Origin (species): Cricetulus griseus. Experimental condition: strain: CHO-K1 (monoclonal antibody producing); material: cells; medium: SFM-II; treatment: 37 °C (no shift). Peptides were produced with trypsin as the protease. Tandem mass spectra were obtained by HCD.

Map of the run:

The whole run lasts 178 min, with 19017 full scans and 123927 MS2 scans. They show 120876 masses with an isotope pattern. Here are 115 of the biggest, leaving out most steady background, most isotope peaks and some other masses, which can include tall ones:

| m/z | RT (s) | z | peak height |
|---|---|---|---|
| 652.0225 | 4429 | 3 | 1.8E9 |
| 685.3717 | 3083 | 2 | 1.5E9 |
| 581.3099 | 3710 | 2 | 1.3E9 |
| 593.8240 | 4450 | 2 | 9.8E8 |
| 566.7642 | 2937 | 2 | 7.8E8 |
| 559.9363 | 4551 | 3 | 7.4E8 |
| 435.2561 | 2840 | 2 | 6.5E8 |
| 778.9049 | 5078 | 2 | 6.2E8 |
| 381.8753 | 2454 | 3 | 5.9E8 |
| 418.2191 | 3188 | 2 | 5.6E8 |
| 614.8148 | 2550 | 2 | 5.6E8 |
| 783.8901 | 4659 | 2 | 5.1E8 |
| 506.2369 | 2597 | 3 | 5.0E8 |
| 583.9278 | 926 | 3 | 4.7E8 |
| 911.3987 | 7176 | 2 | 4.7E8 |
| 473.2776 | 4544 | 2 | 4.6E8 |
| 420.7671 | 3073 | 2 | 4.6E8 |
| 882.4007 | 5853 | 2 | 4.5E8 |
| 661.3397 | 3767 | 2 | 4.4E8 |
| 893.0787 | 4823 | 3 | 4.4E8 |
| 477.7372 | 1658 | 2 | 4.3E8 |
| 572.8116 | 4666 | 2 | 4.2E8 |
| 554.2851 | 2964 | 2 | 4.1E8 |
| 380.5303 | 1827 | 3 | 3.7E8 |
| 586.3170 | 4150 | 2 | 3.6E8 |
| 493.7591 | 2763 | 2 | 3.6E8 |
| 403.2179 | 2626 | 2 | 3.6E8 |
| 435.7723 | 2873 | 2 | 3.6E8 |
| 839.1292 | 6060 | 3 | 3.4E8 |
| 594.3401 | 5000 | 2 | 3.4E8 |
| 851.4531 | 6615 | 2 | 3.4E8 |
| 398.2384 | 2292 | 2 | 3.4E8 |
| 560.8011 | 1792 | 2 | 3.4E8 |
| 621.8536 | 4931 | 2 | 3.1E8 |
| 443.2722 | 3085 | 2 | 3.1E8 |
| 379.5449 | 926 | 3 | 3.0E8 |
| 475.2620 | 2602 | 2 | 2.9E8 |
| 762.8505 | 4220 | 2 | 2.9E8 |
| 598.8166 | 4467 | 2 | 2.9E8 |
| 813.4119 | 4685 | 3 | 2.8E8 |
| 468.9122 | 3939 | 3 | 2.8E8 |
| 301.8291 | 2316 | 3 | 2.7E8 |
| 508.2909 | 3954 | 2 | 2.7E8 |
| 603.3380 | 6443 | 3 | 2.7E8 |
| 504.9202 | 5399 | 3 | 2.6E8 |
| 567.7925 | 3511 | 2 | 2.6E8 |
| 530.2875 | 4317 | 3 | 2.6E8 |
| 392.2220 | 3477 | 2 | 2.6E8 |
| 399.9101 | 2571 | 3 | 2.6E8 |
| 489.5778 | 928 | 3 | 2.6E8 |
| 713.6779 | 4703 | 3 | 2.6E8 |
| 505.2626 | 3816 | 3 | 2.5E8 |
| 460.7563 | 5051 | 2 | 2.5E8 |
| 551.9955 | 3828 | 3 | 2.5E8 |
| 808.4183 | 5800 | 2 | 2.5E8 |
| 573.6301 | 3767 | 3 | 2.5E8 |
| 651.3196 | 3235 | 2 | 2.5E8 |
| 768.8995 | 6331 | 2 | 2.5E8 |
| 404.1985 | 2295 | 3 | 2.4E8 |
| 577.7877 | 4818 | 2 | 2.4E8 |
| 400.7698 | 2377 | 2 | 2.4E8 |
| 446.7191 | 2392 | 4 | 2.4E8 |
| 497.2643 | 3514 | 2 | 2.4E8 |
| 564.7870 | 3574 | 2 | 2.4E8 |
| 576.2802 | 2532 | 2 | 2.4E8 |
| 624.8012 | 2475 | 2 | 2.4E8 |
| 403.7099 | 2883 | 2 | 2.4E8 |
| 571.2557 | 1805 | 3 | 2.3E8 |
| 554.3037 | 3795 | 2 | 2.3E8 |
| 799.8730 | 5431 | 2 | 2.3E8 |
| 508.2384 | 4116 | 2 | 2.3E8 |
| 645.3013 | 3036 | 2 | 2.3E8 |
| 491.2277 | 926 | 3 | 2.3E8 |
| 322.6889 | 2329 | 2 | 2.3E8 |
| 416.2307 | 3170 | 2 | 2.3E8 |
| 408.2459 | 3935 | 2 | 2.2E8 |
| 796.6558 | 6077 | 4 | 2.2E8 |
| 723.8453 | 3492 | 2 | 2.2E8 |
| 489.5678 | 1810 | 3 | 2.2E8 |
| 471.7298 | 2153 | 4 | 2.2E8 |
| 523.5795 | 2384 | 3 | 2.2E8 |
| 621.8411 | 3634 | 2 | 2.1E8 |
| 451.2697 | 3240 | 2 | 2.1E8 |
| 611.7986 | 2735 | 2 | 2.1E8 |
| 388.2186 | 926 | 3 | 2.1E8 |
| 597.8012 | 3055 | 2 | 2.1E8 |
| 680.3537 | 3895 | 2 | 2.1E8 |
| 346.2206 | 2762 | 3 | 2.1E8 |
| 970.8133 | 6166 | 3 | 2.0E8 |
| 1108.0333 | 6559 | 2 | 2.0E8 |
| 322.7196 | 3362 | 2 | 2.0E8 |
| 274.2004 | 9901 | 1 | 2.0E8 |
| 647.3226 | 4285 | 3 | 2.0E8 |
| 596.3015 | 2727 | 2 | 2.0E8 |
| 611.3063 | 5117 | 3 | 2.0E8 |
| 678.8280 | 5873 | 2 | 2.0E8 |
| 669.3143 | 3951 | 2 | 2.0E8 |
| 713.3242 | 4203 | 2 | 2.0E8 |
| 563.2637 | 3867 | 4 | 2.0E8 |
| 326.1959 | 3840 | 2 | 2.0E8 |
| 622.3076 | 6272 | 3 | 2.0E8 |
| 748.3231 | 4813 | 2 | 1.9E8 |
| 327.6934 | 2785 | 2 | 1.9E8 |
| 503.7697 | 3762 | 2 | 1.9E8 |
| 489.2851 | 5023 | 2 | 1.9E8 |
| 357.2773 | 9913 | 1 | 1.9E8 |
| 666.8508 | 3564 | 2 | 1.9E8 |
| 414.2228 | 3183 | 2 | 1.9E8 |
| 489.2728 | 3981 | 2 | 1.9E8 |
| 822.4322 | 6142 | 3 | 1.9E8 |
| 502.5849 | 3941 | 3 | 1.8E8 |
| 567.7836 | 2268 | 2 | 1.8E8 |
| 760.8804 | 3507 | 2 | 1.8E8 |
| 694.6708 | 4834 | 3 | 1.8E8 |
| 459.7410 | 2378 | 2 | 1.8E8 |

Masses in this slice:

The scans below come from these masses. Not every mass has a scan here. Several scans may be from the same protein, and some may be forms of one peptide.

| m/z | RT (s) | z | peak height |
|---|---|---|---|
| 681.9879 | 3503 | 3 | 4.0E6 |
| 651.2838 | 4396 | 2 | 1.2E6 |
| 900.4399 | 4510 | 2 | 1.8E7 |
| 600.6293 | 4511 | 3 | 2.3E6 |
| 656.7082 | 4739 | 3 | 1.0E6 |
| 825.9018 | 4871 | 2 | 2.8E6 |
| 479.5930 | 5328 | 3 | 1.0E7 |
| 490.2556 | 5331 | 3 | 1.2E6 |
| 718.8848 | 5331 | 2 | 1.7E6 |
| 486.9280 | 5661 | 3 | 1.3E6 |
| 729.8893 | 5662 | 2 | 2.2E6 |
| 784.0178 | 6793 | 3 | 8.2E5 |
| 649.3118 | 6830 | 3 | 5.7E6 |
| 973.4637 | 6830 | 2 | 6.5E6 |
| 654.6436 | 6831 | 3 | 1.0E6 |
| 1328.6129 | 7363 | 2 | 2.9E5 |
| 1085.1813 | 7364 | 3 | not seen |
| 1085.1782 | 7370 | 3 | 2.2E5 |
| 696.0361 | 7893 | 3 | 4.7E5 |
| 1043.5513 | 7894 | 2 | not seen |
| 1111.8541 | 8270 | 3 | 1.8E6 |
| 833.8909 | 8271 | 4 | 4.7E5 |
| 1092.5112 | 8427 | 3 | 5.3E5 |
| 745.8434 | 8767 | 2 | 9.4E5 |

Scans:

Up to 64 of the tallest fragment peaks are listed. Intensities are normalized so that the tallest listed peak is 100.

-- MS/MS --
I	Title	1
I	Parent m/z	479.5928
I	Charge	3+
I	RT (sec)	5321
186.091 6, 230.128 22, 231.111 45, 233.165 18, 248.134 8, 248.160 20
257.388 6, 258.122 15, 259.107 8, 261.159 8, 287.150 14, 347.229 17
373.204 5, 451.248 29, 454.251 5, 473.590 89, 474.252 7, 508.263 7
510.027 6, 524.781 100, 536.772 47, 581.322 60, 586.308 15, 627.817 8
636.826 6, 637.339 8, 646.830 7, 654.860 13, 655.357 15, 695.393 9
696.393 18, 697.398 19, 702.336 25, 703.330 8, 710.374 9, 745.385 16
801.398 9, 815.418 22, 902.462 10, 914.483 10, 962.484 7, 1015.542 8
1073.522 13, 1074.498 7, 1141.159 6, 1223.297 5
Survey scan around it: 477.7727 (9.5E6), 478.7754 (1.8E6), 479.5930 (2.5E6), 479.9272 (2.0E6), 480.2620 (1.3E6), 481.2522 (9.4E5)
Annotation:
* 233.165 = internal FL-CO
* 248.160 = y2
* 258.122 = b2-H2O
* 259.107 = b2-NH3
* 261.159 = internal FL
* 347.229 = y3
* 373.204 = y6++
* 451.248 = y7++
* 473.590 = p-H2O+++
* 524.781 = y8++
* 536.772 = b8-H2O++
* 581.322 = y9++
* 586.308 = b9-H2O++
* 636.826 = b10-H2O++
* 654.860 = y10++
* 655.357 = y10++ isotope
* 745.385 = y6
* 1073.522 = b8-NH3
Potential peptides:
1. QFLFRPWDVTK 99%
Protein: Ubiquitin-like modifier-activating enzyme 1 (Uba1, G3IBG3)

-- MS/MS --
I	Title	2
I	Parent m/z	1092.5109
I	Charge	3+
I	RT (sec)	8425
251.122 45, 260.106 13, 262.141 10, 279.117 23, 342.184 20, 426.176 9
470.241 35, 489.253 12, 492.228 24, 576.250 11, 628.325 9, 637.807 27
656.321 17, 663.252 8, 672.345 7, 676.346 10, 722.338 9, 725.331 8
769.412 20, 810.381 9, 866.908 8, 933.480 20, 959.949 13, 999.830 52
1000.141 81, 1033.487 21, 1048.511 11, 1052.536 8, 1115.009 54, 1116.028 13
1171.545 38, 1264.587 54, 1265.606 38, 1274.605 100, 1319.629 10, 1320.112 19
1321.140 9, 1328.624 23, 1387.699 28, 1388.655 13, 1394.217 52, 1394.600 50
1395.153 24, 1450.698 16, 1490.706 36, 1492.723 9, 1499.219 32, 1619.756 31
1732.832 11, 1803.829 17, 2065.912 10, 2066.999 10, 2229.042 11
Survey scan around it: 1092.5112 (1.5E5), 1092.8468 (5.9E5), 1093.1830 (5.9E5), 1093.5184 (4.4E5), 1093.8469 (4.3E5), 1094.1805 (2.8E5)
Annotation:
* 251.122 = a2
* 260.106 = internal MQ
* 262.141 = y2
* 279.117 = b2
* 342.184 = internal MPI
* 470.241 = internal PIMQ
* 489.253 = b4
* 492.228 = y4
* 637.807 = y11++
* 656.321 = internal PIMQW
* 676.346 = y6
* 810.381 = y14++
* 866.908 = y15++
* 933.480 = y8
* 959.949 = y17++
* 1033.487 = y18++
* 1048.511 = y9
* 1115.009 = y19++
* 1171.545 = y20++
* 1264.587 = y21++
* 1274.605 = y11
* 1319.629 = y22-H2O++
* 1320.112 = y22-NH3++
* 1328.624 = y22++
* 1387.699 = y12
* 1450.698 = y24++
* 1490.706 = y13
* 1499.219 = y25++
* 1619.756 = y14
* 1732.832 = y15
* 2229.042 = y19
Potential peptides:
1. FMPIMQWLYFDALECLPEDKEALTEDK 99%
Protein: Ubiquitin-like modifier-activating enzyme 1 (Uba1, G3IBG3)

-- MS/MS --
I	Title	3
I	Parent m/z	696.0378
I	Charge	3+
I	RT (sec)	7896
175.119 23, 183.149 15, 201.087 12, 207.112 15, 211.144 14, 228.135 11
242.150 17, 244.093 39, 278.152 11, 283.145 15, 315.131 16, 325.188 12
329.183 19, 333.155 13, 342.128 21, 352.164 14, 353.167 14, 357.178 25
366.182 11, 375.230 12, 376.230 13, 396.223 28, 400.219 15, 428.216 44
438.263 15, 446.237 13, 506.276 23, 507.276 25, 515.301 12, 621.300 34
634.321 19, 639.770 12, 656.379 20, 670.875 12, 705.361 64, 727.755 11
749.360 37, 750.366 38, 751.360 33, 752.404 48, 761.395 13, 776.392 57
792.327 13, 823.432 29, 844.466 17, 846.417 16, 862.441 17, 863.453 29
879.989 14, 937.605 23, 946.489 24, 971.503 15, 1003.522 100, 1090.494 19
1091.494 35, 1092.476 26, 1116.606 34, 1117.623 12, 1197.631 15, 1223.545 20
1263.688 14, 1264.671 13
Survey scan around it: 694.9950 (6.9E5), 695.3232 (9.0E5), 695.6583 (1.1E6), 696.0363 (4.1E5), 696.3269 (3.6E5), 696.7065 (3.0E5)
Annotation:
* 228.135 = internal IGG
* 242.150 = internal GLA
* 244.093 = b3
* 278.152 = y2
* 325.188 = internal PIN
* 329.183 = a4
* 333.155 = internal NAF
* 357.178 = b4
* 396.223 = internal APIN
* 400.219 = a5
* 428.216 = b5
* 446.237 = internal INAF
* 634.321 = y5
* 656.379 = internal PINAFI
* 705.361 = y6
* 752.404 = b8
* 776.392 = y7
* 823.432 = b9
* 946.489 = y9
* 1003.522 = y10
* 1116.606 = y11
* 1197.631 = b13
* 1263.688 = y12
Potential peptides:
1. AGDLAPINAFIGGLAAQEVMK 99%
Protein: Ubiquitin-like modifier-activating enzyme 1 (Uba1, G3IBG3)

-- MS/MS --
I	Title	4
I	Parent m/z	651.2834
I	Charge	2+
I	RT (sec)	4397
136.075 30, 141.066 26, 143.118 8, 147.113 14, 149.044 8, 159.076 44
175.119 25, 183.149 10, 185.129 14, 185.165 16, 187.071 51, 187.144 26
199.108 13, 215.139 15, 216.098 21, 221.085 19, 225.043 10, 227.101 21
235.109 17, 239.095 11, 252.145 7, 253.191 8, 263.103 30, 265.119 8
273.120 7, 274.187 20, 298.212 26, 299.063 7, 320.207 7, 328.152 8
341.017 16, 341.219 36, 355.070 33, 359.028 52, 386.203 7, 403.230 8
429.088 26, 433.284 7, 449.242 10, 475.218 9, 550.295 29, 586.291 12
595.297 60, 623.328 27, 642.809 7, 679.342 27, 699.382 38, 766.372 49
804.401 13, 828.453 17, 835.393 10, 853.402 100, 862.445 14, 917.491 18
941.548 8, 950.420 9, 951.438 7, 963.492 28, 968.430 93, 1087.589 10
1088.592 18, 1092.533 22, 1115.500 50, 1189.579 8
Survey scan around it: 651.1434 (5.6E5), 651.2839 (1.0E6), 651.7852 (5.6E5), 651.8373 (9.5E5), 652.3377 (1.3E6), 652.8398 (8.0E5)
Annotation:
* 159.076 = a2
* 175.119 = y1
* 187.071 = b2
* 274.187 = y2
* 386.203 = y3-NH3
* 403.230 = y3
* 550.295 = y4
* 679.342 = y5
* 766.372 = y6
* 835.393 = y7-H2O
* 853.402 = y7
* 950.420 = y8-H2O
* 968.430 = y8
* 1115.500 = y9
Potential peptides:
1. GEFDSSEFEVR 99%
Protein: Sorting nexin-7 (H671_1g2680, A0A061IJP7)
Likely interfering peptide: IPETYPFNPPK, 2+, precursor 651.84. Ions: y1 147.113, y3 341.219, y6 699.382, y7 862.445, y8 963.492, y9 1092.533

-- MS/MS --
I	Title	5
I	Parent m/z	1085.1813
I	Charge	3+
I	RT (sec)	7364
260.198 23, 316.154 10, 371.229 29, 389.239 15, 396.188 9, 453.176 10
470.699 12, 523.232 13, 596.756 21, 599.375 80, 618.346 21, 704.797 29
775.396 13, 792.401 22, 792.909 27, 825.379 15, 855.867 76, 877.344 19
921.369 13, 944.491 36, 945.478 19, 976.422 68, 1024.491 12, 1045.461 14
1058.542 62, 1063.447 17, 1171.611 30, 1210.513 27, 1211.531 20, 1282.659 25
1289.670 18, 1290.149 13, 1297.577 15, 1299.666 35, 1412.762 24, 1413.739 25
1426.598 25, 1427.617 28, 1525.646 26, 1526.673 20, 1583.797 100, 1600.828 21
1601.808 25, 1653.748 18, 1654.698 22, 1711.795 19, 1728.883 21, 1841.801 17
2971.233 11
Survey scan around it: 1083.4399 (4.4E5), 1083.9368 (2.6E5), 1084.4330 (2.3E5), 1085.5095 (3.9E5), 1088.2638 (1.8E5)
Annotation:
* 260.198 = y2
* 316.154 = internal SEV
* 371.229 = y3-H2O
* 389.239 = y3
* 523.232 = b10-H2O++
* 596.756 = b11-H2O++
* 599.375 = y5
* 704.797 = b13-H2O++
* 792.401 = y14-NH3++
* 792.909 = y14-NH3++ isotope
* 855.867 = b16++
* 877.344 = b8
* 944.491 = y8
* 976.422 = b9
* 1058.542 = y9
* 1063.447 = b10
* 1171.611 = y10
* 1210.513 = b11
* 1282.659 = y11-NH3
* 1299.666 = y11
* 1412.762 = y12
* 1426.598 = b13
* 1525.646 = b14
* 1583.797 = y14-NH3
* 1600.828 = y14
* 1653.748 = b15
* 1728.883 = y15
* 1841.801 = b17
Potential peptides:
1. HGFESGDFVSFSEVQGMIQLNGC(+57.02)QPIEIK 99%
Protein: Ubiquitin-like modifier-activating enzyme 1 (Uba1, G3IBG3)

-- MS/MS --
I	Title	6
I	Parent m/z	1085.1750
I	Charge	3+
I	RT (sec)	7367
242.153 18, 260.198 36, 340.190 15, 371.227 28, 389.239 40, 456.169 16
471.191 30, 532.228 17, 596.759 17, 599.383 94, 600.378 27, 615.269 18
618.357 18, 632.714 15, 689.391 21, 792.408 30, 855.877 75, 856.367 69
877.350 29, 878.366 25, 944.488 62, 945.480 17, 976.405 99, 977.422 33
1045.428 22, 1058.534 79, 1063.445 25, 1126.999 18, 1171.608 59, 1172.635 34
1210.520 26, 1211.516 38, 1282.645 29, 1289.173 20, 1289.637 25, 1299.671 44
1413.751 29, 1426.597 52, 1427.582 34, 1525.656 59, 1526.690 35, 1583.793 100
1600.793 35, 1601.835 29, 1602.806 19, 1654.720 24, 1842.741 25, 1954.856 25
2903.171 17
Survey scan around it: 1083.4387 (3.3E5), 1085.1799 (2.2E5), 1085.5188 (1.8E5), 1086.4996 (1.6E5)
Same precursor as scan 5 and at about the same time. The peaks in common include scan 5's b16++, y2, y3, y5, y8, y9, y10 and y11.
Annotation:
* 260.198 = y2
* 340.190 = internal PIE
* 371.227 = y3-H2O
* 389.239 = y3
* 471.191 = b4
* 532.228 = b10++
* 596.759 = b11-H2O++
* 599.383 = y5
* 792.408 = y14-NH3++
* 855.877 = b16++
* 877.350 = b8
* 944.488 = y8
* 976.405 = b9
* 1045.428 = b10-H2O
* 1058.534 = y9
* 1063.445 = b10
* 1171.608 = y10
* 1210.520 = b11
* 1211.516 = b11 isotope
* 1282.645 = y11-NH3
* 1299.671 = y11
* 1426.597 = b13
* 1525.656 = b14
* 1583.793 = y14-NH3
* 1600.793 = y14
* 1954.856 = b18
Potential peptides:
1. HGFESGDFVSFSEVQGMIQLNGC(+57.02)QPIEIK 99%
Protein: Ubiquitin-like modifier-activating enzyme 1 (Uba1, G3IBG3)

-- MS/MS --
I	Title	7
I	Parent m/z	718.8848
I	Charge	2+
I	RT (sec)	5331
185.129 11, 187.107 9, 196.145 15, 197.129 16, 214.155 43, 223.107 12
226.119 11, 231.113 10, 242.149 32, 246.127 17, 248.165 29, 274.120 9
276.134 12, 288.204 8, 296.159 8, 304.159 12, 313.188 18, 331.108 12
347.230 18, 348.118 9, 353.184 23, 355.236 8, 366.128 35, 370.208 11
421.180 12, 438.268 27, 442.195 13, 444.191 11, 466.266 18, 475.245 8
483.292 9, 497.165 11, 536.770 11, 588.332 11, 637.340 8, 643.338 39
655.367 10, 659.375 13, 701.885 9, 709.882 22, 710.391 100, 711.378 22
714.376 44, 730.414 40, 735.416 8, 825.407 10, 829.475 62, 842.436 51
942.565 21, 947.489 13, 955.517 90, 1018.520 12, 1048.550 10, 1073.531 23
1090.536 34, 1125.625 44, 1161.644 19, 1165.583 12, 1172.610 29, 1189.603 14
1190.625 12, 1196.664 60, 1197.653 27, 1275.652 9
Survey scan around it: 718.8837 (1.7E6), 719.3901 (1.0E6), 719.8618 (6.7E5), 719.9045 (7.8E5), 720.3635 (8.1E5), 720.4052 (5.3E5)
Annotation:
* 248.165 = y2
* 276.134 = b2
* 347.230 = y3
* 536.770 = b8-H2O++
* 709.882 = p-H2O++
* 1048.550 = y8
* 1073.531 = b8-NH3
* 1090.536 = b8
* 1161.644 = y9
* 1172.610 = b9-NH3
* 1189.603 = b9
Potential peptides:
1. QFLFRPWDVTK 90%
Protein: Ubiquitin-like modifier-activating enzyme 1 (Uba1, G3IBG3)
Likely interfering peptide: QLAGILQAPLEER, 2+, precursor 719.40. Ions: b2 242.149, y2 304.159, b3 313.188, b4 370.208, b5 483.292, y5 643.338, y6 714.376, y7 842.436, y8 955.517, y10 1125.625, y11 1196.664

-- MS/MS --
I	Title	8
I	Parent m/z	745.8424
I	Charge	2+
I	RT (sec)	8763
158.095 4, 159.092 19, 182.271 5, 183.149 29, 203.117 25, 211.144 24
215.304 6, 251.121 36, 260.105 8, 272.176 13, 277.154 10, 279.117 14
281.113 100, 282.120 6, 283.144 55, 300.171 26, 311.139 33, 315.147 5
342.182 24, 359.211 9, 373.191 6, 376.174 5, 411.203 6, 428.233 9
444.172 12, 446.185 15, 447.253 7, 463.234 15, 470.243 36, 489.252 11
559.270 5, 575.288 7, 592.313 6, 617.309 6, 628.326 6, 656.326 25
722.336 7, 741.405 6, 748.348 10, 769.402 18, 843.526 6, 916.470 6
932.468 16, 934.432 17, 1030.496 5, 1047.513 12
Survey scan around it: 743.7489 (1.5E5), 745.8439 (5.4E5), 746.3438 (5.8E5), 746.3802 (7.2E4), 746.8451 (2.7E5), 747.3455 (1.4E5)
Annotation:
* 159.092 = Imm-W
* 251.121 = a2
* 279.117 = b2
* 281.113 = y2
* 342.182 = internal MPI
* 373.191 = internal IMQ
* 376.174 = b3
* 444.172 = y3
* 446.185 = internal MQW
* 463.234 = internal WLY
* 470.243 = internal PIMQ
* 489.252 = b4
* 559.270 = internal IMQW
* 656.326 = internal PIMQW
* 748.348 = b6
* 769.402 = internal PIMQWL
* 934.432 = b7
* 1030.496 = b8-NH3
* 1047.513 = b8
Potential peptides:
1. FMPIMQWLYFD 99%
Protein: Ubiquitin-like modifier-activating enzyme 1 (Uba1, G3IBG3)

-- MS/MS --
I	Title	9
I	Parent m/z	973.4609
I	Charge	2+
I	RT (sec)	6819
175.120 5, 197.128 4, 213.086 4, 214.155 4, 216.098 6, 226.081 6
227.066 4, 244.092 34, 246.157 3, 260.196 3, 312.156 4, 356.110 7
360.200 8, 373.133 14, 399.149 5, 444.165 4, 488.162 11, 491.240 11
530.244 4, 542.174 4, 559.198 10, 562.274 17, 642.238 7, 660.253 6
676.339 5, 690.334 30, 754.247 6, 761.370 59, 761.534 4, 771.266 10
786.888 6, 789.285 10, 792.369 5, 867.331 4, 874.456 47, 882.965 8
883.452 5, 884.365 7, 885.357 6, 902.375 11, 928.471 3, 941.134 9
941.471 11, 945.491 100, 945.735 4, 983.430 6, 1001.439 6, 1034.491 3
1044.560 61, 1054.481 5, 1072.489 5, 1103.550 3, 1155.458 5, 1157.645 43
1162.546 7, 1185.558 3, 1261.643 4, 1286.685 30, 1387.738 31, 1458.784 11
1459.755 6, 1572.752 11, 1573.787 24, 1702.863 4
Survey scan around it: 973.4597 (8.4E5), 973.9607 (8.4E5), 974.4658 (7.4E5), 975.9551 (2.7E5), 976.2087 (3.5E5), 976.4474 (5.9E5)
Annotation:
* 175.120 = y1
* 216.098 = a2
* 226.081 = b2-H2O
* 227.066 = b2-NH3
* 244.092 = b2
* 246.157 = y2
* 356.110 = b3-NH3
* 360.200 = y3
* 373.133 = b3
* 488.162 = b4
* 491.240 = y4
* 542.174 = b5-NH3
* 559.198 = b5
* 562.274 = y5
* 642.238 = b6-H2O
* 660.253 = b6
* 690.334 = y6
* 761.370 = y7
* 771.266 = b7-H2O
* 789.285 = b7
* 874.456 = y8
* 884.365 = b8-H2O
* 885.357 = b8-NH3
* 902.375 = b8
* 928.471 = y9-NH3
* 945.491 = y9
* 983.430 = b9-H2O
* 1001.439 = b9
* 1044.560 = y10
* 1054.481 = b10-H2O
* 1072.489 = b10
* 1157.645 = y11
* 1185.558 = b11
* 1286.685 = y12
* 1387.738 = y13
* 1458.784 = y14
* 1573.787 = y15
* 1702.863 = y16
Potential peptides:
1. NEEDATELVALAQAMNAR 99%
Protein: Ubiquitin-like modifier-activating enzyme 1 (Uba1, G3IBG3)

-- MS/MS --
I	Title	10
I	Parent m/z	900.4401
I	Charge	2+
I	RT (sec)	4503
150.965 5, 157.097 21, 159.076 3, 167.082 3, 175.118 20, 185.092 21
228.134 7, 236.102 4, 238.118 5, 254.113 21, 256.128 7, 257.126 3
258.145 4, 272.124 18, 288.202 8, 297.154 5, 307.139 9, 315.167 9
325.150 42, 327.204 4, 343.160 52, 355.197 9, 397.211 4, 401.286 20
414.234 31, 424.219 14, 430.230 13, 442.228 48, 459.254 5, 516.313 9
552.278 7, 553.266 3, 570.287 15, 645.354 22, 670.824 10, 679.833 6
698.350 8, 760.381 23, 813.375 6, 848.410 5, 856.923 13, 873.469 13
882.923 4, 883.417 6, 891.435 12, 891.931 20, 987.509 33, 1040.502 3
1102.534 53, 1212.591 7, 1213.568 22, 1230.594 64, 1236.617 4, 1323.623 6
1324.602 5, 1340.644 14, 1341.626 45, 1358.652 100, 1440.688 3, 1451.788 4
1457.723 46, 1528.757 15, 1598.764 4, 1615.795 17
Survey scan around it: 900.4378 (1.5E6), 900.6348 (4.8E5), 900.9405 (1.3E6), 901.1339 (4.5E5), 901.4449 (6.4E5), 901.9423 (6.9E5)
Annotation:
* 157.097 = a2
* 159.076 = internal SA
* 167.082 = b2-H2O
* 175.118 = y1
* 185.092 = b2
* 228.134 = internal VQ
* 238.118 = internal PSA-H2O
* 254.113 = b3-H2O
* 256.128 = internal PSA
* 257.126 = internal QQ
* 258.145 = internal SAV
* 272.124 = b3
* 288.202 = y2
* 315.167 = a4
* 325.150 = b4-H2O
* 343.160 = b4
* 355.197 = internal PSAV
* 401.286 = y3
* 414.234 = a5
* 424.219 = b5-H2O
* 442.228 = b5
* 516.313 = y4
* 552.278 = b6-H2O
* 553.266 = b6-NH3
* 570.287 = b6
* 645.354 = y5
* 670.824 = y11-H2O++
* 679.833 = y11++
* 698.350 = b7
* 760.381 = y6
* 813.375 = b8
* 848.410 = y15-NH3++
* 856.923 = y15++
* 873.469 = y7
* 891.435 = p-H2O++
* 891.931 = p-NH3++
* 987.509 = y8
* 1040.502 = b10
* 1102.534 = y9
* 1212.591 = y10-H2O
* 1213.568 = y10-NH3
* 1230.594 = y10
* 1340.644 = y11-H2O
* 1341.626 = y11-NH3
* 1358.652 = y11
* 1440.688 = y12-NH3
* 1457.723 = y12
* 1528.757 = y13
* 1598.764 = y14-NH3
* 1615.795 = y14
Potential peptides:
1. SPSAVQQDNLDEDLIR 99%
Protein: Ubiquitin-like modifier-activating enzyme 1 (Uba1, G3IBG3)

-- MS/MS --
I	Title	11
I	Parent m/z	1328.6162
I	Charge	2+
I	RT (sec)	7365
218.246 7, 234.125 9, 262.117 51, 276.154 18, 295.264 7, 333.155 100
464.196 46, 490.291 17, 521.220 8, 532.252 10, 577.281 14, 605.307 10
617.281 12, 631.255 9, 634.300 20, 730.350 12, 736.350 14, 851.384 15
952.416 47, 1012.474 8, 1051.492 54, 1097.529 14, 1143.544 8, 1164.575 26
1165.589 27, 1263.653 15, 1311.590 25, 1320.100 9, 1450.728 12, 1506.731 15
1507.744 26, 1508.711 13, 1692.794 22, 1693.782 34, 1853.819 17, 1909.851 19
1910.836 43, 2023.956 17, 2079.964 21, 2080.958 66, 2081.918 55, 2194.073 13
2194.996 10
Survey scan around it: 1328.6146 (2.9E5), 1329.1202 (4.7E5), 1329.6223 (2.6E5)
Annotation:
* 234.125 = a2
* 262.117 = b2
* 276.154 = y2
* 333.155 = b3
* 464.196 = b4
* 490.291 = y4
* 577.281 = b5
* 605.307 = y5
* 617.281 = b6-NH3
* 634.300 = b6
* 730.350 = b7-NH3
* 736.350 = y6
* 851.384 = y7
* 952.416 = y8
* 1051.492 = y9
* 1164.575 = y10
* 1263.653 = y11
* 1320.100 = p-NH3++
* 1506.731 = y14
* 1507.744 = y14 isotope
* 1692.794 = y16
* 1909.851 = y18
* 2079.964 = y20
Potential peptides:
1. NFAMIGLGC(+57.02)GEGGEVIVTDMDTIEK 99%
Protein: Ubiquitin-like modifier-activating enzyme 1 (Uba1, G3IBG3)

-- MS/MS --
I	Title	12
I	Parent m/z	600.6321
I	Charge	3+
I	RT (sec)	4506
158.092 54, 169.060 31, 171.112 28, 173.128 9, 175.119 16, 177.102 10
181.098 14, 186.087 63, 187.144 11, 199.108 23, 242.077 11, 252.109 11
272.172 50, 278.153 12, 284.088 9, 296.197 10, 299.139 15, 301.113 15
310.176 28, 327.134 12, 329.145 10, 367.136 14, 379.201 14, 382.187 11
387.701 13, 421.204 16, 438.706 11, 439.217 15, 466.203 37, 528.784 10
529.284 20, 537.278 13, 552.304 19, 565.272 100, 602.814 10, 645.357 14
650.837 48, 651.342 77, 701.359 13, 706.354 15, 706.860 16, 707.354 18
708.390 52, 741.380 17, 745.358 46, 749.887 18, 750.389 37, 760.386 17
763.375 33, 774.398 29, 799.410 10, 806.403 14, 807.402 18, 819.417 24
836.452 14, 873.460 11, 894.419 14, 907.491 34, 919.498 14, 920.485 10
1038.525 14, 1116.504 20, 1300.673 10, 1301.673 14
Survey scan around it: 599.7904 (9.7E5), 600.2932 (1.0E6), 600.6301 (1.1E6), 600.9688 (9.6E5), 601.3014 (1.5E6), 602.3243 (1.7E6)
Same neutral mass as scan 10, at another charge and at about the same time. The peaks in common include that scan's y1, y5, y6 and y7.
Annotation:
* 158.092 = y1-NH3
* 175.119 = y1
* 645.357 = y5
* 760.386 = y6
* 799.410 = y14-H2O++
* 873.460 = y7
Potential peptides:
1. SPSAVQQDNLDEDLIR 80%
Protein: Ubiquitin-like modifier-activating enzyme 1 (Uba1, G3IBG3), if the peptide is right

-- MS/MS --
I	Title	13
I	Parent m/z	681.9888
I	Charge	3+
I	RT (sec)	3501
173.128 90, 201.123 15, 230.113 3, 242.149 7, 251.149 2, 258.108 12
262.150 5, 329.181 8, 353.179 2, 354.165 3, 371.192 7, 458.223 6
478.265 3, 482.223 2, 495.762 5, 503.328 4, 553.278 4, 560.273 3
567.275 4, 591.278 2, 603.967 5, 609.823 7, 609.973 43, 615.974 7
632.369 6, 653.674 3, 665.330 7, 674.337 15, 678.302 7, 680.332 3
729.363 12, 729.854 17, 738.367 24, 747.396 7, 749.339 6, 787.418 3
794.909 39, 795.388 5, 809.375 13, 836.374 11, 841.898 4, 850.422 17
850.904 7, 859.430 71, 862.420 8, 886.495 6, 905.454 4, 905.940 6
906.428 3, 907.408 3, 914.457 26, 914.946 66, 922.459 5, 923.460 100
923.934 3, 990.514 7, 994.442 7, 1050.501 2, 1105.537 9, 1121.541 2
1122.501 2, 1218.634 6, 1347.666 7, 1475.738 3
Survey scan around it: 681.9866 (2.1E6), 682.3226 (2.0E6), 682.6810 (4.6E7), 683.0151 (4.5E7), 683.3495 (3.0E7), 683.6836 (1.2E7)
Annotation:
* 251.149 = b2
* 262.150 = y2
* 560.273 = b10-H2O++
* 678.302 = y6
* 680.332 = b6
* 749.339 = y7
* 809.375 = b7
* 836.374 = y8
* 907.408 = y9
* 922.459 = b8
* 994.442 = y10
* 1122.501 = y11
Potential peptides:
1. IHVSDQELQSASASVDDSR 90%
Protein: Ubiquitin-like modifier-activating enzyme 1 (Uba1, G3IBG3)

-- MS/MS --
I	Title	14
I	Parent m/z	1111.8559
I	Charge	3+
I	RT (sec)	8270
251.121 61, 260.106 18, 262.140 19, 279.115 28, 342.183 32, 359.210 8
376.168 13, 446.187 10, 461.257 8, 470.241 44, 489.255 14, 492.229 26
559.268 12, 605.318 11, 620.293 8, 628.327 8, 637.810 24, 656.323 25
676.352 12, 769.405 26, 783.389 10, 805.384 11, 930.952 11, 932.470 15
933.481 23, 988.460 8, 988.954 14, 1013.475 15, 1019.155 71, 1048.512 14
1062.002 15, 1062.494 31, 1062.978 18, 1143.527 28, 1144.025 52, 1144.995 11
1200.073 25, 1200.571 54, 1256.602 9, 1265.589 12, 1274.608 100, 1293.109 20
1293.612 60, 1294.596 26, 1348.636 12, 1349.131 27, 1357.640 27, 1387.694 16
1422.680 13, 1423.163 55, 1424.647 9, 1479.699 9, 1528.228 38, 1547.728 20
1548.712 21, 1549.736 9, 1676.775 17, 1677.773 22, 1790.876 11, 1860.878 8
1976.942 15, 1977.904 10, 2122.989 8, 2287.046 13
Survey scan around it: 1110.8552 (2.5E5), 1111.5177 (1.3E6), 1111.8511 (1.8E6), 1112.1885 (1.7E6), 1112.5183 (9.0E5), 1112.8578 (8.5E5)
Against scan 2, this peptide measures about 58.03 Da heavier. Shared peaks include scan 2's b4, y2, y4, y6, y8, y11, y11++ and y12. Moved by the same mass, divided by the ion's charge: that scan's y22++ to 1357.640, y24++ to 1479.699, y25++ to 1528.228.
Annotation:
* 251.121 = a2
* 262.140 = y2
* 279.115 = b2
* 342.183 = internal MPI
* 376.168 = b3
* 461.257 = a4
* 489.255 = b4
* 492.229 = y4
* 605.318 = y5
* 620.293 = b5
* 637.810 = y11++
* 676.352 = y6
* 805.384 = y7
* 930.952 = y16++
* 933.481 = y8
* 988.460 = y17++
* 988.954 = y17++ isotope
* 1019.155 = y25+++
* 1048.512 = b8
* 1062.002 = y18++
* 1062.494 = y18++ isotope
* 1143.527 = y19++
* 1144.025 = y19++ isotope
* 1200.073 = y20++
* 1200.571 = y20++ isotope
* 1256.602 = y11-H2O
* 1274.608 = y11
* 1293.109 = y21++
* 1348.636 = y22-H2O++
* 1349.131 = y22-NH3++
* 1357.640 = y22++
* 1387.694 = y12
* 1423.163 = y23++
* 1479.699 = y24++
* 1528.228 = y25++
* 1547.728 = y13
* 1676.775 = y14
* 1677.773 = y14 isotope
* 1860.878 = y16
* 2122.989 = y18
Potential peptides:
1. FMPIMQ(+0.98)WLYFDALEC(+57.02)LPEDKEALTEDK 70%
2. FMPIMQWLYFDALEC(+57.02)LPEDKEALTEDK picked at isotope +1 20%
Protein: Ubiquitin-like modifier-activating enzyme 1 (Uba1, G3IBG3)

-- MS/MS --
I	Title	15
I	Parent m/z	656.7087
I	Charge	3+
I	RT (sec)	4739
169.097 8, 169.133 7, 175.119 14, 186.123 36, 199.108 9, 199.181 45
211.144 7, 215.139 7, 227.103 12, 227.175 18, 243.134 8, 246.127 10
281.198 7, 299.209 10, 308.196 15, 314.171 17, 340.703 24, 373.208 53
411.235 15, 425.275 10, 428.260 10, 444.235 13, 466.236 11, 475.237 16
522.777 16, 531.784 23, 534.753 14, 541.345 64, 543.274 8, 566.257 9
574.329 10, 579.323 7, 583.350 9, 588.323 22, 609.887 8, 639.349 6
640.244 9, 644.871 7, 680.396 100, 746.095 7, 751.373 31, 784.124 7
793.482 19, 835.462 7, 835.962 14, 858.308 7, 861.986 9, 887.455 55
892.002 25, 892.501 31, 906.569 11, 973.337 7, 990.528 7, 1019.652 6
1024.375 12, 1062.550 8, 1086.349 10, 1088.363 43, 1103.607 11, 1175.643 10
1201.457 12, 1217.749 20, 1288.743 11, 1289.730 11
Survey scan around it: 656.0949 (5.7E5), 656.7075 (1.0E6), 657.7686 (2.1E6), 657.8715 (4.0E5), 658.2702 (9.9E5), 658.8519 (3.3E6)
Annotation:
* 169.097 = b2-NH3
* 186.123 = b2
* 199.108 = internal PT
* 199.181 = internal LI-CO
* 211.144 = internal IP
* 215.139 = internal TL
* 227.103 = internal PE
* 227.175 = internal LI
* 243.134 = internal LE
* 281.198 = b3-H2O
* 299.209 = b3
* 308.196 = internal IPP
* 340.703 = y6++
* 373.208 = y3
* 425.275 = internal PTLI
* 466.236 = b9-H2O++
* 475.237 = b9++
* 522.777 = b10-H2O++
* 531.784 = b10++
* 543.274 = b5
* 579.323 = b11-H2O++
* 583.350 = y5
* 588.323 = b11++
* 644.871 = b12++
* 680.396 = y6
* 751.373 = b7
* 793.482 = y7
* 835.462 = y15++
* 835.962 = y15++ isotope
* 892.002 = y16++
* 892.501 = y16++ isotope
* 906.569 = y8
* 1019.652 = y9
* 1062.550 = b10
* 1175.643 = b11
* 1217.749 = y11
* 1288.743 = b12
Potential peptides:
1. GKLEDAHPTLIIPPLPEK 99%
Protein: Sorting nexin-7 (H671_1g2680, A0A061IJP7)

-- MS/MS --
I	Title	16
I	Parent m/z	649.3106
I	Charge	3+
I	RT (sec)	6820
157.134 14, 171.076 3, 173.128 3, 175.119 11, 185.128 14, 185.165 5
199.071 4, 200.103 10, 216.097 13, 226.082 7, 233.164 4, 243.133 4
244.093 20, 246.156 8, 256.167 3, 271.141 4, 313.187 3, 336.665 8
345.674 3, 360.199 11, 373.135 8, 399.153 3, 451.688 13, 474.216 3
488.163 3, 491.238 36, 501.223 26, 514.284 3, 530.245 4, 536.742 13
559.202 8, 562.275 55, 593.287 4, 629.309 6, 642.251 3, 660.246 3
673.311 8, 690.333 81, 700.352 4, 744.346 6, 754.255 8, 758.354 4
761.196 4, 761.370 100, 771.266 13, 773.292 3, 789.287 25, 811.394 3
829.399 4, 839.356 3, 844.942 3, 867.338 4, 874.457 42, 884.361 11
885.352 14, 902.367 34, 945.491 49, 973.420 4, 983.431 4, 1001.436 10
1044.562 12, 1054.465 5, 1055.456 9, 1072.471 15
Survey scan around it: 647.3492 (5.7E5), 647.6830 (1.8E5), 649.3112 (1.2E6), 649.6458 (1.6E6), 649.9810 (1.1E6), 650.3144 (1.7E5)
Same neutral mass as scan 9, at another charge and at about the same time. Shared peaks include that scan's y3, y4, y5, y6, y7, y8, y9 and y10.
Annotation:
* 157.134 = internal AL-CO
* 175.119 = y1
* 185.128 = internal AL
* 200.103 = internal AQ
* 216.097 = a2
* 226.082 = b2-H2O
* 243.133 = internal EL
* 244.093 = b2
* 246.156 = y2
* 256.167 = internal ALA
* 271.141 = internal AQA
* 313.187 = internal LAQ
* 345.674 = y6++
* 360.199 = y3
* 373.135 = b3
* 474.216 = y4-NH3
* 488.163 = b4
* 491.238 = y4
* 559.202 = b5
* 562.275 = y5
* 660.246 = b6
* 673.311 = y6-NH3
* 690.333 = y6
* 744.346 = y7-NH3
* 761.370 = y7
* 789.287 = b7
* 874.457 = y8
* 884.361 = b8-H2O
* 885.352 = b8-NH3
* 902.367 = b8
* 945.491 = y9
* 983.431 = b9-H2O
* 1001.436 = b9
* 1044.562 = y10
* 1054.465 = b10-H2O
* 1055.456 = b10-NH3
* 1072.471 = b10
Potential peptides:
1. NEEDATELVALAQAMNAR 99%
Protein: Ubiquitin-like modifier-activating enzyme 1 (Uba1, G3IBG3)

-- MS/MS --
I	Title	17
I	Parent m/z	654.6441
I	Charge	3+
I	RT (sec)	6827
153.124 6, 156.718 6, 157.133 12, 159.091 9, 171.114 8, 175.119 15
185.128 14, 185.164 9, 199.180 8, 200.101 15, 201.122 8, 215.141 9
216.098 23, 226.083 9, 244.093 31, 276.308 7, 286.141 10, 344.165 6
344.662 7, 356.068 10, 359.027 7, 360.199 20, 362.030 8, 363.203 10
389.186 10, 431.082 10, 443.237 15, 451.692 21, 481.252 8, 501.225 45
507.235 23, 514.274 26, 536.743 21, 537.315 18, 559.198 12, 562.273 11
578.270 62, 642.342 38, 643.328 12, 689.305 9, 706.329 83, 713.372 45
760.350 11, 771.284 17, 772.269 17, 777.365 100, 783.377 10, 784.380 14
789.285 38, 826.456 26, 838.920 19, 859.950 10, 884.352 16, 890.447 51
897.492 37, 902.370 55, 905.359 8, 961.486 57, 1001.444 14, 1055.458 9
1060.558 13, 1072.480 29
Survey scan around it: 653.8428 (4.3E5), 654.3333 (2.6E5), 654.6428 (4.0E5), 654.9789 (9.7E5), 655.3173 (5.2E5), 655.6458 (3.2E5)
Compared with scan 16, this peptide measures about 16.00 Da heavier. Shared peaks include scan 16's b2, b5, b7, b8, b9, b10, y1 and y3. Shifted by that mass: that scan's y4 to 507.235, y5 to 578.270, y6 to 706.329, y7 to 777.365, y8 to 890.447.
Annotation:
* 157.133 = internal AL-CO
* 171.114 = internal VA
* 175.119 = y1
* 185.128 = internal AL
* 200.101 = internal AQ
* 216.098 = a2
* 226.083 = b2-H2O
* 244.093 = b2
* 360.199 = y3
* 389.186 = y7++
* 443.237 = y4-CH4SO
* 481.252 = y9++
* 507.235 = y4
* 514.274 = y5-CH4SO
* 559.198 = b5
* 578.270 = y5
* 643.328 = y12-NH3++
* 689.305 = y6-NH3
* 706.329 = y6
* 713.372 = y7-CH4SO
* 760.350 = y7-NH3
* 771.284 = b7-H2O
* 772.269 = b7-NH3
* 777.365 = y7
* 789.285 = b7
* 826.456 = y8-CH4SO
* 884.352 = b8-H2O
* 890.447 = y8
* 897.492 = y9-CH4SO
* 902.370 = b8
* 961.486 = y9
* 1001.444 = b9
* 1055.458 = b10-NH3
* 1060.558 = y10
* 1072.480 = b10
Potential peptides:
1. NEEDATELVALAQAM(+15.99)NAR 99%
Protein: Ubiquitin-like modifier-activating enzyme 1 (Uba1, G3IBG3)

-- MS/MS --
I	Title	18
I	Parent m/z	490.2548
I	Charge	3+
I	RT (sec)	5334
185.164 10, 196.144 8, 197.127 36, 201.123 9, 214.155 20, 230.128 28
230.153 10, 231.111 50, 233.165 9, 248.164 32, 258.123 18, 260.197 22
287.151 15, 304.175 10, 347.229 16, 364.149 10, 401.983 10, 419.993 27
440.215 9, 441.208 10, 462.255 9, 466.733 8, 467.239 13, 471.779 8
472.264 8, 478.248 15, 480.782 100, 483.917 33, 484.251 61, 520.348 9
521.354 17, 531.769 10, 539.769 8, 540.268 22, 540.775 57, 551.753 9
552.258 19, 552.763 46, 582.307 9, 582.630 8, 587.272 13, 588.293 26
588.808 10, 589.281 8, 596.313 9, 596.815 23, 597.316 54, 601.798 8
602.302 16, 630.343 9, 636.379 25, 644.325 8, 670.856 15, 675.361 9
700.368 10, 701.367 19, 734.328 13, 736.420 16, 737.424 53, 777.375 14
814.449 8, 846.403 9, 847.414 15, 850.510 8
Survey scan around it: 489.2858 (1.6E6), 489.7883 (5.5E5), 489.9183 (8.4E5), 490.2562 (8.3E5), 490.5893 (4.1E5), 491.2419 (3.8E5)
Against scan 1, the neutral mass is about 31.99 Da heavier. Recurring here: that scan's y2 and y3. Moved by the same mass, divided by the ion's charge: that scan's y6 to 777.375, y7++ to 467.239, y8++ to 540.775, y9++ to 597.316, y10++ to 670.856.
Annotation:
* 230.153 = y2-H2O
* 248.164 = y2
* 258.123 = b2-H2O
* 347.229 = y3
* 462.255 = y4
* 467.239 = y7++
* 484.251 = p-H2O+++
* 531.769 = y8-H2O++
* 540.775 = y8++
* 552.763 = b8-H2O++
* 588.808 = y9-NH3++
* 597.316 = y9++
* 602.302 = b9-H2O++
* 670.856 = y10++
* 675.361 = b5-NH3
* 777.375 = y6
Potential peptides:
1. QFLFRPW(+31.99)DVTK 90%
Protein: Ubiquitin-like modifier-activating enzyme 1 (Uba1, G3IBG3)

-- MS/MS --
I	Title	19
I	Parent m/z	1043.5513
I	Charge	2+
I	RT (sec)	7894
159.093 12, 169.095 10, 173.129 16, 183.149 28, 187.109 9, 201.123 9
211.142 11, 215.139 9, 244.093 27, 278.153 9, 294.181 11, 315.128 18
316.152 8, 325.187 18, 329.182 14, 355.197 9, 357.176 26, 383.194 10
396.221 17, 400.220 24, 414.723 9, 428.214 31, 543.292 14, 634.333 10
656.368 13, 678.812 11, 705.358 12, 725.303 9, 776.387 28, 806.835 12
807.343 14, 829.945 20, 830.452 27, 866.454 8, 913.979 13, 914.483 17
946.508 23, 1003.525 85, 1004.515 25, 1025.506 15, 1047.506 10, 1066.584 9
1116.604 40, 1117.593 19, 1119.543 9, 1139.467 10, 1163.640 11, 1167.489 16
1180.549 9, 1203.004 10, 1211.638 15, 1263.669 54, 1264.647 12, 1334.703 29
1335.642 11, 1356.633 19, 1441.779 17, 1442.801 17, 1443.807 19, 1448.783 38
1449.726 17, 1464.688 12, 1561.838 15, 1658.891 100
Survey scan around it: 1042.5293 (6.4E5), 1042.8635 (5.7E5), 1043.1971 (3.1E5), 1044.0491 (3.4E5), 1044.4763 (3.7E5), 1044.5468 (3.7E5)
The same neutral mass as scan 3, at another charge and at about the same time. Shared peaks include scan 3's y2, y5, y6, y7, y9, y10, y11 and y12.
Annotation:
* 169.095 = internal AP
* 183.149 = internal PI-CO
* 211.142 = internal PI
* 244.093 = b3
* 278.153 = y2
* 325.187 = internal PIN
* 329.182 = a4
* 357.176 = b4
* 396.221 = internal APIN
* 400.220 = a5
* 428.214 = b5
* 543.292 = internal PINAF
* 634.333 = y5
* 705.358 = y6
* 776.387 = y7
* 829.945 = y16++
* 830.452 = y16++ isotope
* 946.508 = y9
* 1003.525 = y10
* 1116.604 = y11
* 1263.669 = y12
* 1334.703 = y13
* 1561.838 = y15
* 1658.891 = y16
Potential peptides:
1. AGDLAPINAFIGGLAAQEVMK 99%
Protein: Ubiquitin-like modifier-activating enzyme 1 (Uba1, G3IBG3)

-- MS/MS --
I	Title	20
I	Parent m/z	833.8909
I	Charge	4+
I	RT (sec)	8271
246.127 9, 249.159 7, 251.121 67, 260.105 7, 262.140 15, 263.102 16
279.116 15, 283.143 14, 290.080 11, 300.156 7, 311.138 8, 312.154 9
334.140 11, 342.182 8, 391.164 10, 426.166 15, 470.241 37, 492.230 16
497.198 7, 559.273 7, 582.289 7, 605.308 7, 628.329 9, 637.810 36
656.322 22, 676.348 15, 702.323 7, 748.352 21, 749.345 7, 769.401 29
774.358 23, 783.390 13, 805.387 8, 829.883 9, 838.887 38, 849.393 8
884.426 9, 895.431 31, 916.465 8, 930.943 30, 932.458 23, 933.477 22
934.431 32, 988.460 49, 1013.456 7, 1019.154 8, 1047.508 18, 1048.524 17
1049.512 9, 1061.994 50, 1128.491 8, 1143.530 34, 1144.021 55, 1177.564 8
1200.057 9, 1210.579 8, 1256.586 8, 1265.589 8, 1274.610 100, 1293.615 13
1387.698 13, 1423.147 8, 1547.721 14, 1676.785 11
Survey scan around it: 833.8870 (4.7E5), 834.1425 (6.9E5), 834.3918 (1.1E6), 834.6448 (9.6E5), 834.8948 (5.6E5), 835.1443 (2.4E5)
Against scan 2, the neutral mass is about 57.02 Da heavier. Shared peaks include scan 2's y2, y4, y6, y8, y9, y11, y11++ and y12. Moved by the same mass, divided by the ion's charge: that scan's y13 to 1547.721, y14 to 1676.785, y14++ to 838.887, y15++ to 895.431, y17++ to 988.460.
Annotation:
* 251.121 = a2
* 260.105 = internal MQ
* 262.140 = y2
* 263.102 = internal FD
* 279.116 = b2
* 283.143 = internal YF-CO
* 290.080 = internal EC(+57.02)
* 300.156 = internal DAL
* 311.138 = internal YF
* 334.140 = internal FDA
* 342.182 = internal MPI
* 426.166 = internal YFD
* 470.241 = internal PIMQ
* 492.230 = y4
* 559.273 = internal IMQW
* 605.308 = y5
* 637.810 = y11++
* 656.322 = internal PIMQW
* 676.348 = y6
* 748.352 = b6
* 769.401 = internal PIMQWL
* 774.358 = y13++
* 805.387 = y7
* 829.883 = y14-H2O++
* 838.887 = y14++
* 895.431 = y15++
* 916.465 = y8-NH3
* 930.943 = y16++
* 933.477 = y8
* 934.431 = b7
* 988.460 = y17++
* 1047.508 = b8
* 1048.524 = y9
* 1061.994 = y18++
* 1143.530 = y19++
* 1177.564 = y10
* 1200.057 = y20++
* 1210.579 = b9
* 1256.586 = y11-H2O
* 1274.610 = y11
* 1387.698 = y12
* 1547.721 = y13
* 1676.785 = y14
Potential peptides:
1. FMPIMQWLYFDALEC(+57.02)LPEDKEALTEDK 99%
Protein: Ubiquitin-like modifier-activating enzyme 1 (Uba1, G3IBG3)

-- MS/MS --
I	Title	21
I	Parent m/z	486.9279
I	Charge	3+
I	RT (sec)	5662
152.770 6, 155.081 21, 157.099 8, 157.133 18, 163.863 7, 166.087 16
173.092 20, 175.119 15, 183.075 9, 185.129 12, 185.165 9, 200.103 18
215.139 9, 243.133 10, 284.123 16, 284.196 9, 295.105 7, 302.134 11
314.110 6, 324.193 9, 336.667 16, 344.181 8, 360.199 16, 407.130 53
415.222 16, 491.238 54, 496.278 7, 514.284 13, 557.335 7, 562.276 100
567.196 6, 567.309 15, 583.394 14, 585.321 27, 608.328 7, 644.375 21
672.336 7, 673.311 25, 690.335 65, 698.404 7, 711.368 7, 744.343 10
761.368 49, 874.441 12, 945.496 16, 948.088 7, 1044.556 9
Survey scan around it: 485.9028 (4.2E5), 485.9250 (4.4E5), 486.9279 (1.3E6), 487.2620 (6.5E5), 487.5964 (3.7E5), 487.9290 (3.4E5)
Against scan 9, this peptide measures about 487.15 Da lighter. The peaks in common include that scan's y3, y4, y5, y6, y7, y8, y9 and y10. Moved by the same mass: scan 9's b7 to 302.134 (b3 here), b8 to 415.222 (b4 here), b9 to 514.284 (b5 here), b11 to 698.404 (b7 here).
Annotation:
* 155.081 = b2-H2O
* 157.133 = internal AL-CO
* 173.092 = b2
* 175.119 = y1
* 185.129 = internal AL
* 200.103 = internal AQ
* 215.139 = internal EL-CO
* 243.133 = internal EL
* 284.123 = b3-H2O
* 284.196 = internal LVA
* 302.134 = b3
* 344.181 = internal TEL
* 360.199 = y3
* 415.222 = b4
* 491.238 = y4
* 496.278 = b5-H2O
* 514.284 = b5
* 562.276 = y5
* 567.309 = b6-H2O
* 585.321 = b6
* 673.311 = y6-NH3
* 690.335 = y6
* 698.404 = b7
* 744.343 = y7-NH3
* 761.368 = y7
* 874.441 = y8
* 945.496 = y9
* 1044.556 = y10
Potential peptides:
1. ATELVALAQAMNAR 99%
Protein: Ubiquitin-like modifier-activating enzyme 1 (Uba1, G3IBG3)

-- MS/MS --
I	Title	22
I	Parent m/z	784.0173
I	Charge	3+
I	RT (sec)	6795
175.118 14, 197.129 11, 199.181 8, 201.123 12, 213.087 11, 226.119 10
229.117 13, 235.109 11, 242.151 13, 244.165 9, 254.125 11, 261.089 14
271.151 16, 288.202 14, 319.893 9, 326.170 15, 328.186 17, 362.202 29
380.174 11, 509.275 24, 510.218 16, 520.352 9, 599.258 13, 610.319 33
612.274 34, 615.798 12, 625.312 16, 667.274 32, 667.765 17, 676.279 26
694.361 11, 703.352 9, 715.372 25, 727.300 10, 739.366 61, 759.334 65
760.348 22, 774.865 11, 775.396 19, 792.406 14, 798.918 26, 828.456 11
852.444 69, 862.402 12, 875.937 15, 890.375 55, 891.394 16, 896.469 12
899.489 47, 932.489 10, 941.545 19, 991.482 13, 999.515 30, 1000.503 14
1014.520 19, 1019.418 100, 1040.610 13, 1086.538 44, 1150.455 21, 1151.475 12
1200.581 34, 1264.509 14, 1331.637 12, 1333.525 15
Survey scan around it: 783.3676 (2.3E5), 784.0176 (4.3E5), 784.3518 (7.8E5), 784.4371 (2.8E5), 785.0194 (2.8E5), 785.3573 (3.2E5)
Annotation:
* 213.087 = internal PD
* 235.109 = internal SF
* 254.125 = b2-NH3
* 261.089 = internal ME
* 271.151 = b2
* 362.202 = y3
* 380.174 = b6++
* 509.275 = y4
* 510.218 = b8++
* 610.319 = y5
* 612.274 = b5
* 667.274 = b11-H2O++
* 667.765 = b11-NH3++
* 676.279 = b11++
* 739.366 = y6
* 759.334 = b6
* 852.444 = y7
* 890.375 = b7
* 999.515 = y8
* 1019.418 = b8
* 1086.538 = y9
* 1150.455 = b9
* 1200.581 = y10
* 1264.509 = b10
* 1331.637 = y11
* 1333.525 = b11-H2O
Potential peptides:
1. NRPDEFMEMNSFIETFSQK 99%
Protein: Sorting nexin-7 (H671_1g2680, A0A061IJP7)

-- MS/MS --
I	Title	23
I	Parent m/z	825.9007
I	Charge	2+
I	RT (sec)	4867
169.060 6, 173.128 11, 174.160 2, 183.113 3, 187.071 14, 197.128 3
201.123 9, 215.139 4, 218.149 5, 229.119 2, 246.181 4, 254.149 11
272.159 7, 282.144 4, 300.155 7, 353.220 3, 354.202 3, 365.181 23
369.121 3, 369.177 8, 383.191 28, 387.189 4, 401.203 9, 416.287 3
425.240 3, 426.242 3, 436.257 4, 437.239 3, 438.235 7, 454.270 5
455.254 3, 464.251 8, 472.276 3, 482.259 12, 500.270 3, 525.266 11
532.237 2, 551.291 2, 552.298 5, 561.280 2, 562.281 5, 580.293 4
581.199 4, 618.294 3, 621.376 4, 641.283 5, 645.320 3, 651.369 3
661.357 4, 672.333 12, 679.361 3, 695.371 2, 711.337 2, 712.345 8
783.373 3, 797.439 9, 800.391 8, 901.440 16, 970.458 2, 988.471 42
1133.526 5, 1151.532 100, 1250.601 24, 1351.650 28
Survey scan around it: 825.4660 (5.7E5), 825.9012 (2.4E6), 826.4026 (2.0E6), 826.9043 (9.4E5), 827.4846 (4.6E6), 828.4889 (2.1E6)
Annotation:
* 169.060 = b2-H2O
* 187.071 = b2
* 197.128 = internal IT-H2O
* 201.123 = y2-NH3
* 215.139 = internal IT
* 218.149 = y2
* 272.159 = a3
* 282.144 = b3-H2O
* 300.155 = b3
* 383.191 = b4-H2O
* 401.203 = b4
* 438.235 = y4
* 472.276 = a5
* 482.259 = b5-H2O
* 500.270 = b5
* 525.266 = y5
* 645.320 = b6-H2O
* 672.333 = y6
* 783.373 = y7-NH3
* 800.391 = y7
* 901.440 = y8
* 970.458 = y9-H2O
* 988.471 = y9
* 1133.526 = y10-H2O
* 1151.532 = y10
* 1250.601 = y11
* 1351.650 = y12
Potential peptides:
1. EGITVYSTQFSGYAK 99%
Protein: Heme-binding protein 1 (Hebp1, G3HB42)

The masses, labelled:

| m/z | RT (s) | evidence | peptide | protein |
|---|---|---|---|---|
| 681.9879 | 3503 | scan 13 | IHVSDQELQSASASVDDSR | Uba1 |
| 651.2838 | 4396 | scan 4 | GEFDSSEFEVR | Sorting nexin-7 (A0A061IJP7) |
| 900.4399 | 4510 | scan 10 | SPSAVQQDNLDEDLIR | Uba1 |
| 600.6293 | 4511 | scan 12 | SPSAVQQDNLDEDLIR (uncertain) | Uba1, if the peptide is right |
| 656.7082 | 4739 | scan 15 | GKLEDAHPTLIIPPLPEK | Sorting nexin-7 (A0A061IJP7) |
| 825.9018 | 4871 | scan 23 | EGITVYSTQFSGYAK | Hebp1 |
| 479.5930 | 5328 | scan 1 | QFLFRPWDVTK | Uba1 |
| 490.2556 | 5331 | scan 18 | QFLFRPW(+31.99)DVTK | Uba1 |
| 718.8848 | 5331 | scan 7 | QFLFRPWDVTK | Uba1 |
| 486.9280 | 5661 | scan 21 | ATELVALAQAMNAR | Uba1 |
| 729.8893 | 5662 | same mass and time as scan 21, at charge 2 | ATELVALAQAMNAR | Uba1 |
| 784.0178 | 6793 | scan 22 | NRPDEFMEMNSFIETFSQK | Sorting nexin-7 (A0A061IJP7) |
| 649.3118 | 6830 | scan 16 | NEEDATELVALAQAMNAR | Uba1 |
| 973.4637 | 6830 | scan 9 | NEEDATELVALAQAMNAR | Uba1 |
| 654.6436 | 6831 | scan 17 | NEEDATELVALAQAM(+15.99)NAR | Uba1 |
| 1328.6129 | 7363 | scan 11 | NFAMIGLGC(+57.02)GEGGEVIVTDMDTIEK | Uba1 |
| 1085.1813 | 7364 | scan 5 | HGFESGDFVSFSEVQGMIQLNGC(+57.02)QPIEIK | Uba1 |
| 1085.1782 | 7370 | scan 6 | HGFESGDFVSFSEVQGMIQLNGC(+57.02)QPIEIK | Uba1 |
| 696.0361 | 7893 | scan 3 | AGDLAPINAFIGGLAAQEVMK | Uba1 |
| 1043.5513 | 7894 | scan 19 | AGDLAPINAFIGGLAAQEVMK | Uba1 |
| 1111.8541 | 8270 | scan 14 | FMPIMQ(+0.98)WLYFDALEC(+57.02)LPEDKEALTEDK (uncertain) | Uba1 |
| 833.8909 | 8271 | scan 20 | FMPIMQWLYFDALEC(+57.02)LPEDKEALTEDK | Uba1 |
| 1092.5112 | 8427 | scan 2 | FMPIMQWLYFDALECLPEDKEALTEDK | Uba1 |
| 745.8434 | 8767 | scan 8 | FMPIMQWLYFD | Uba1 |

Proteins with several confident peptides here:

- Scans 1, 2, 3, 5, 6, 7, 8, 9, 10, 11, 13, 14, 16, 17, 18, 19, 20 and 21: 10 peptides of Ubiquitin-like modifier-activating enzyme 1 (Uba1, G3IBG3). These scans cover residues 240-268, 351-384, 391-411, 417-443, 486-510, 516-526 and 807-825 of its 1058 residues. Scan 12 may belong here too.
- Scans 4, 15 and 22: 3 peptides of Sorting nexin-7 (H671_1g2680, A0A061IJP7). These scans cover residues 192-202, 213-230 and 312-330 of its 518 residues.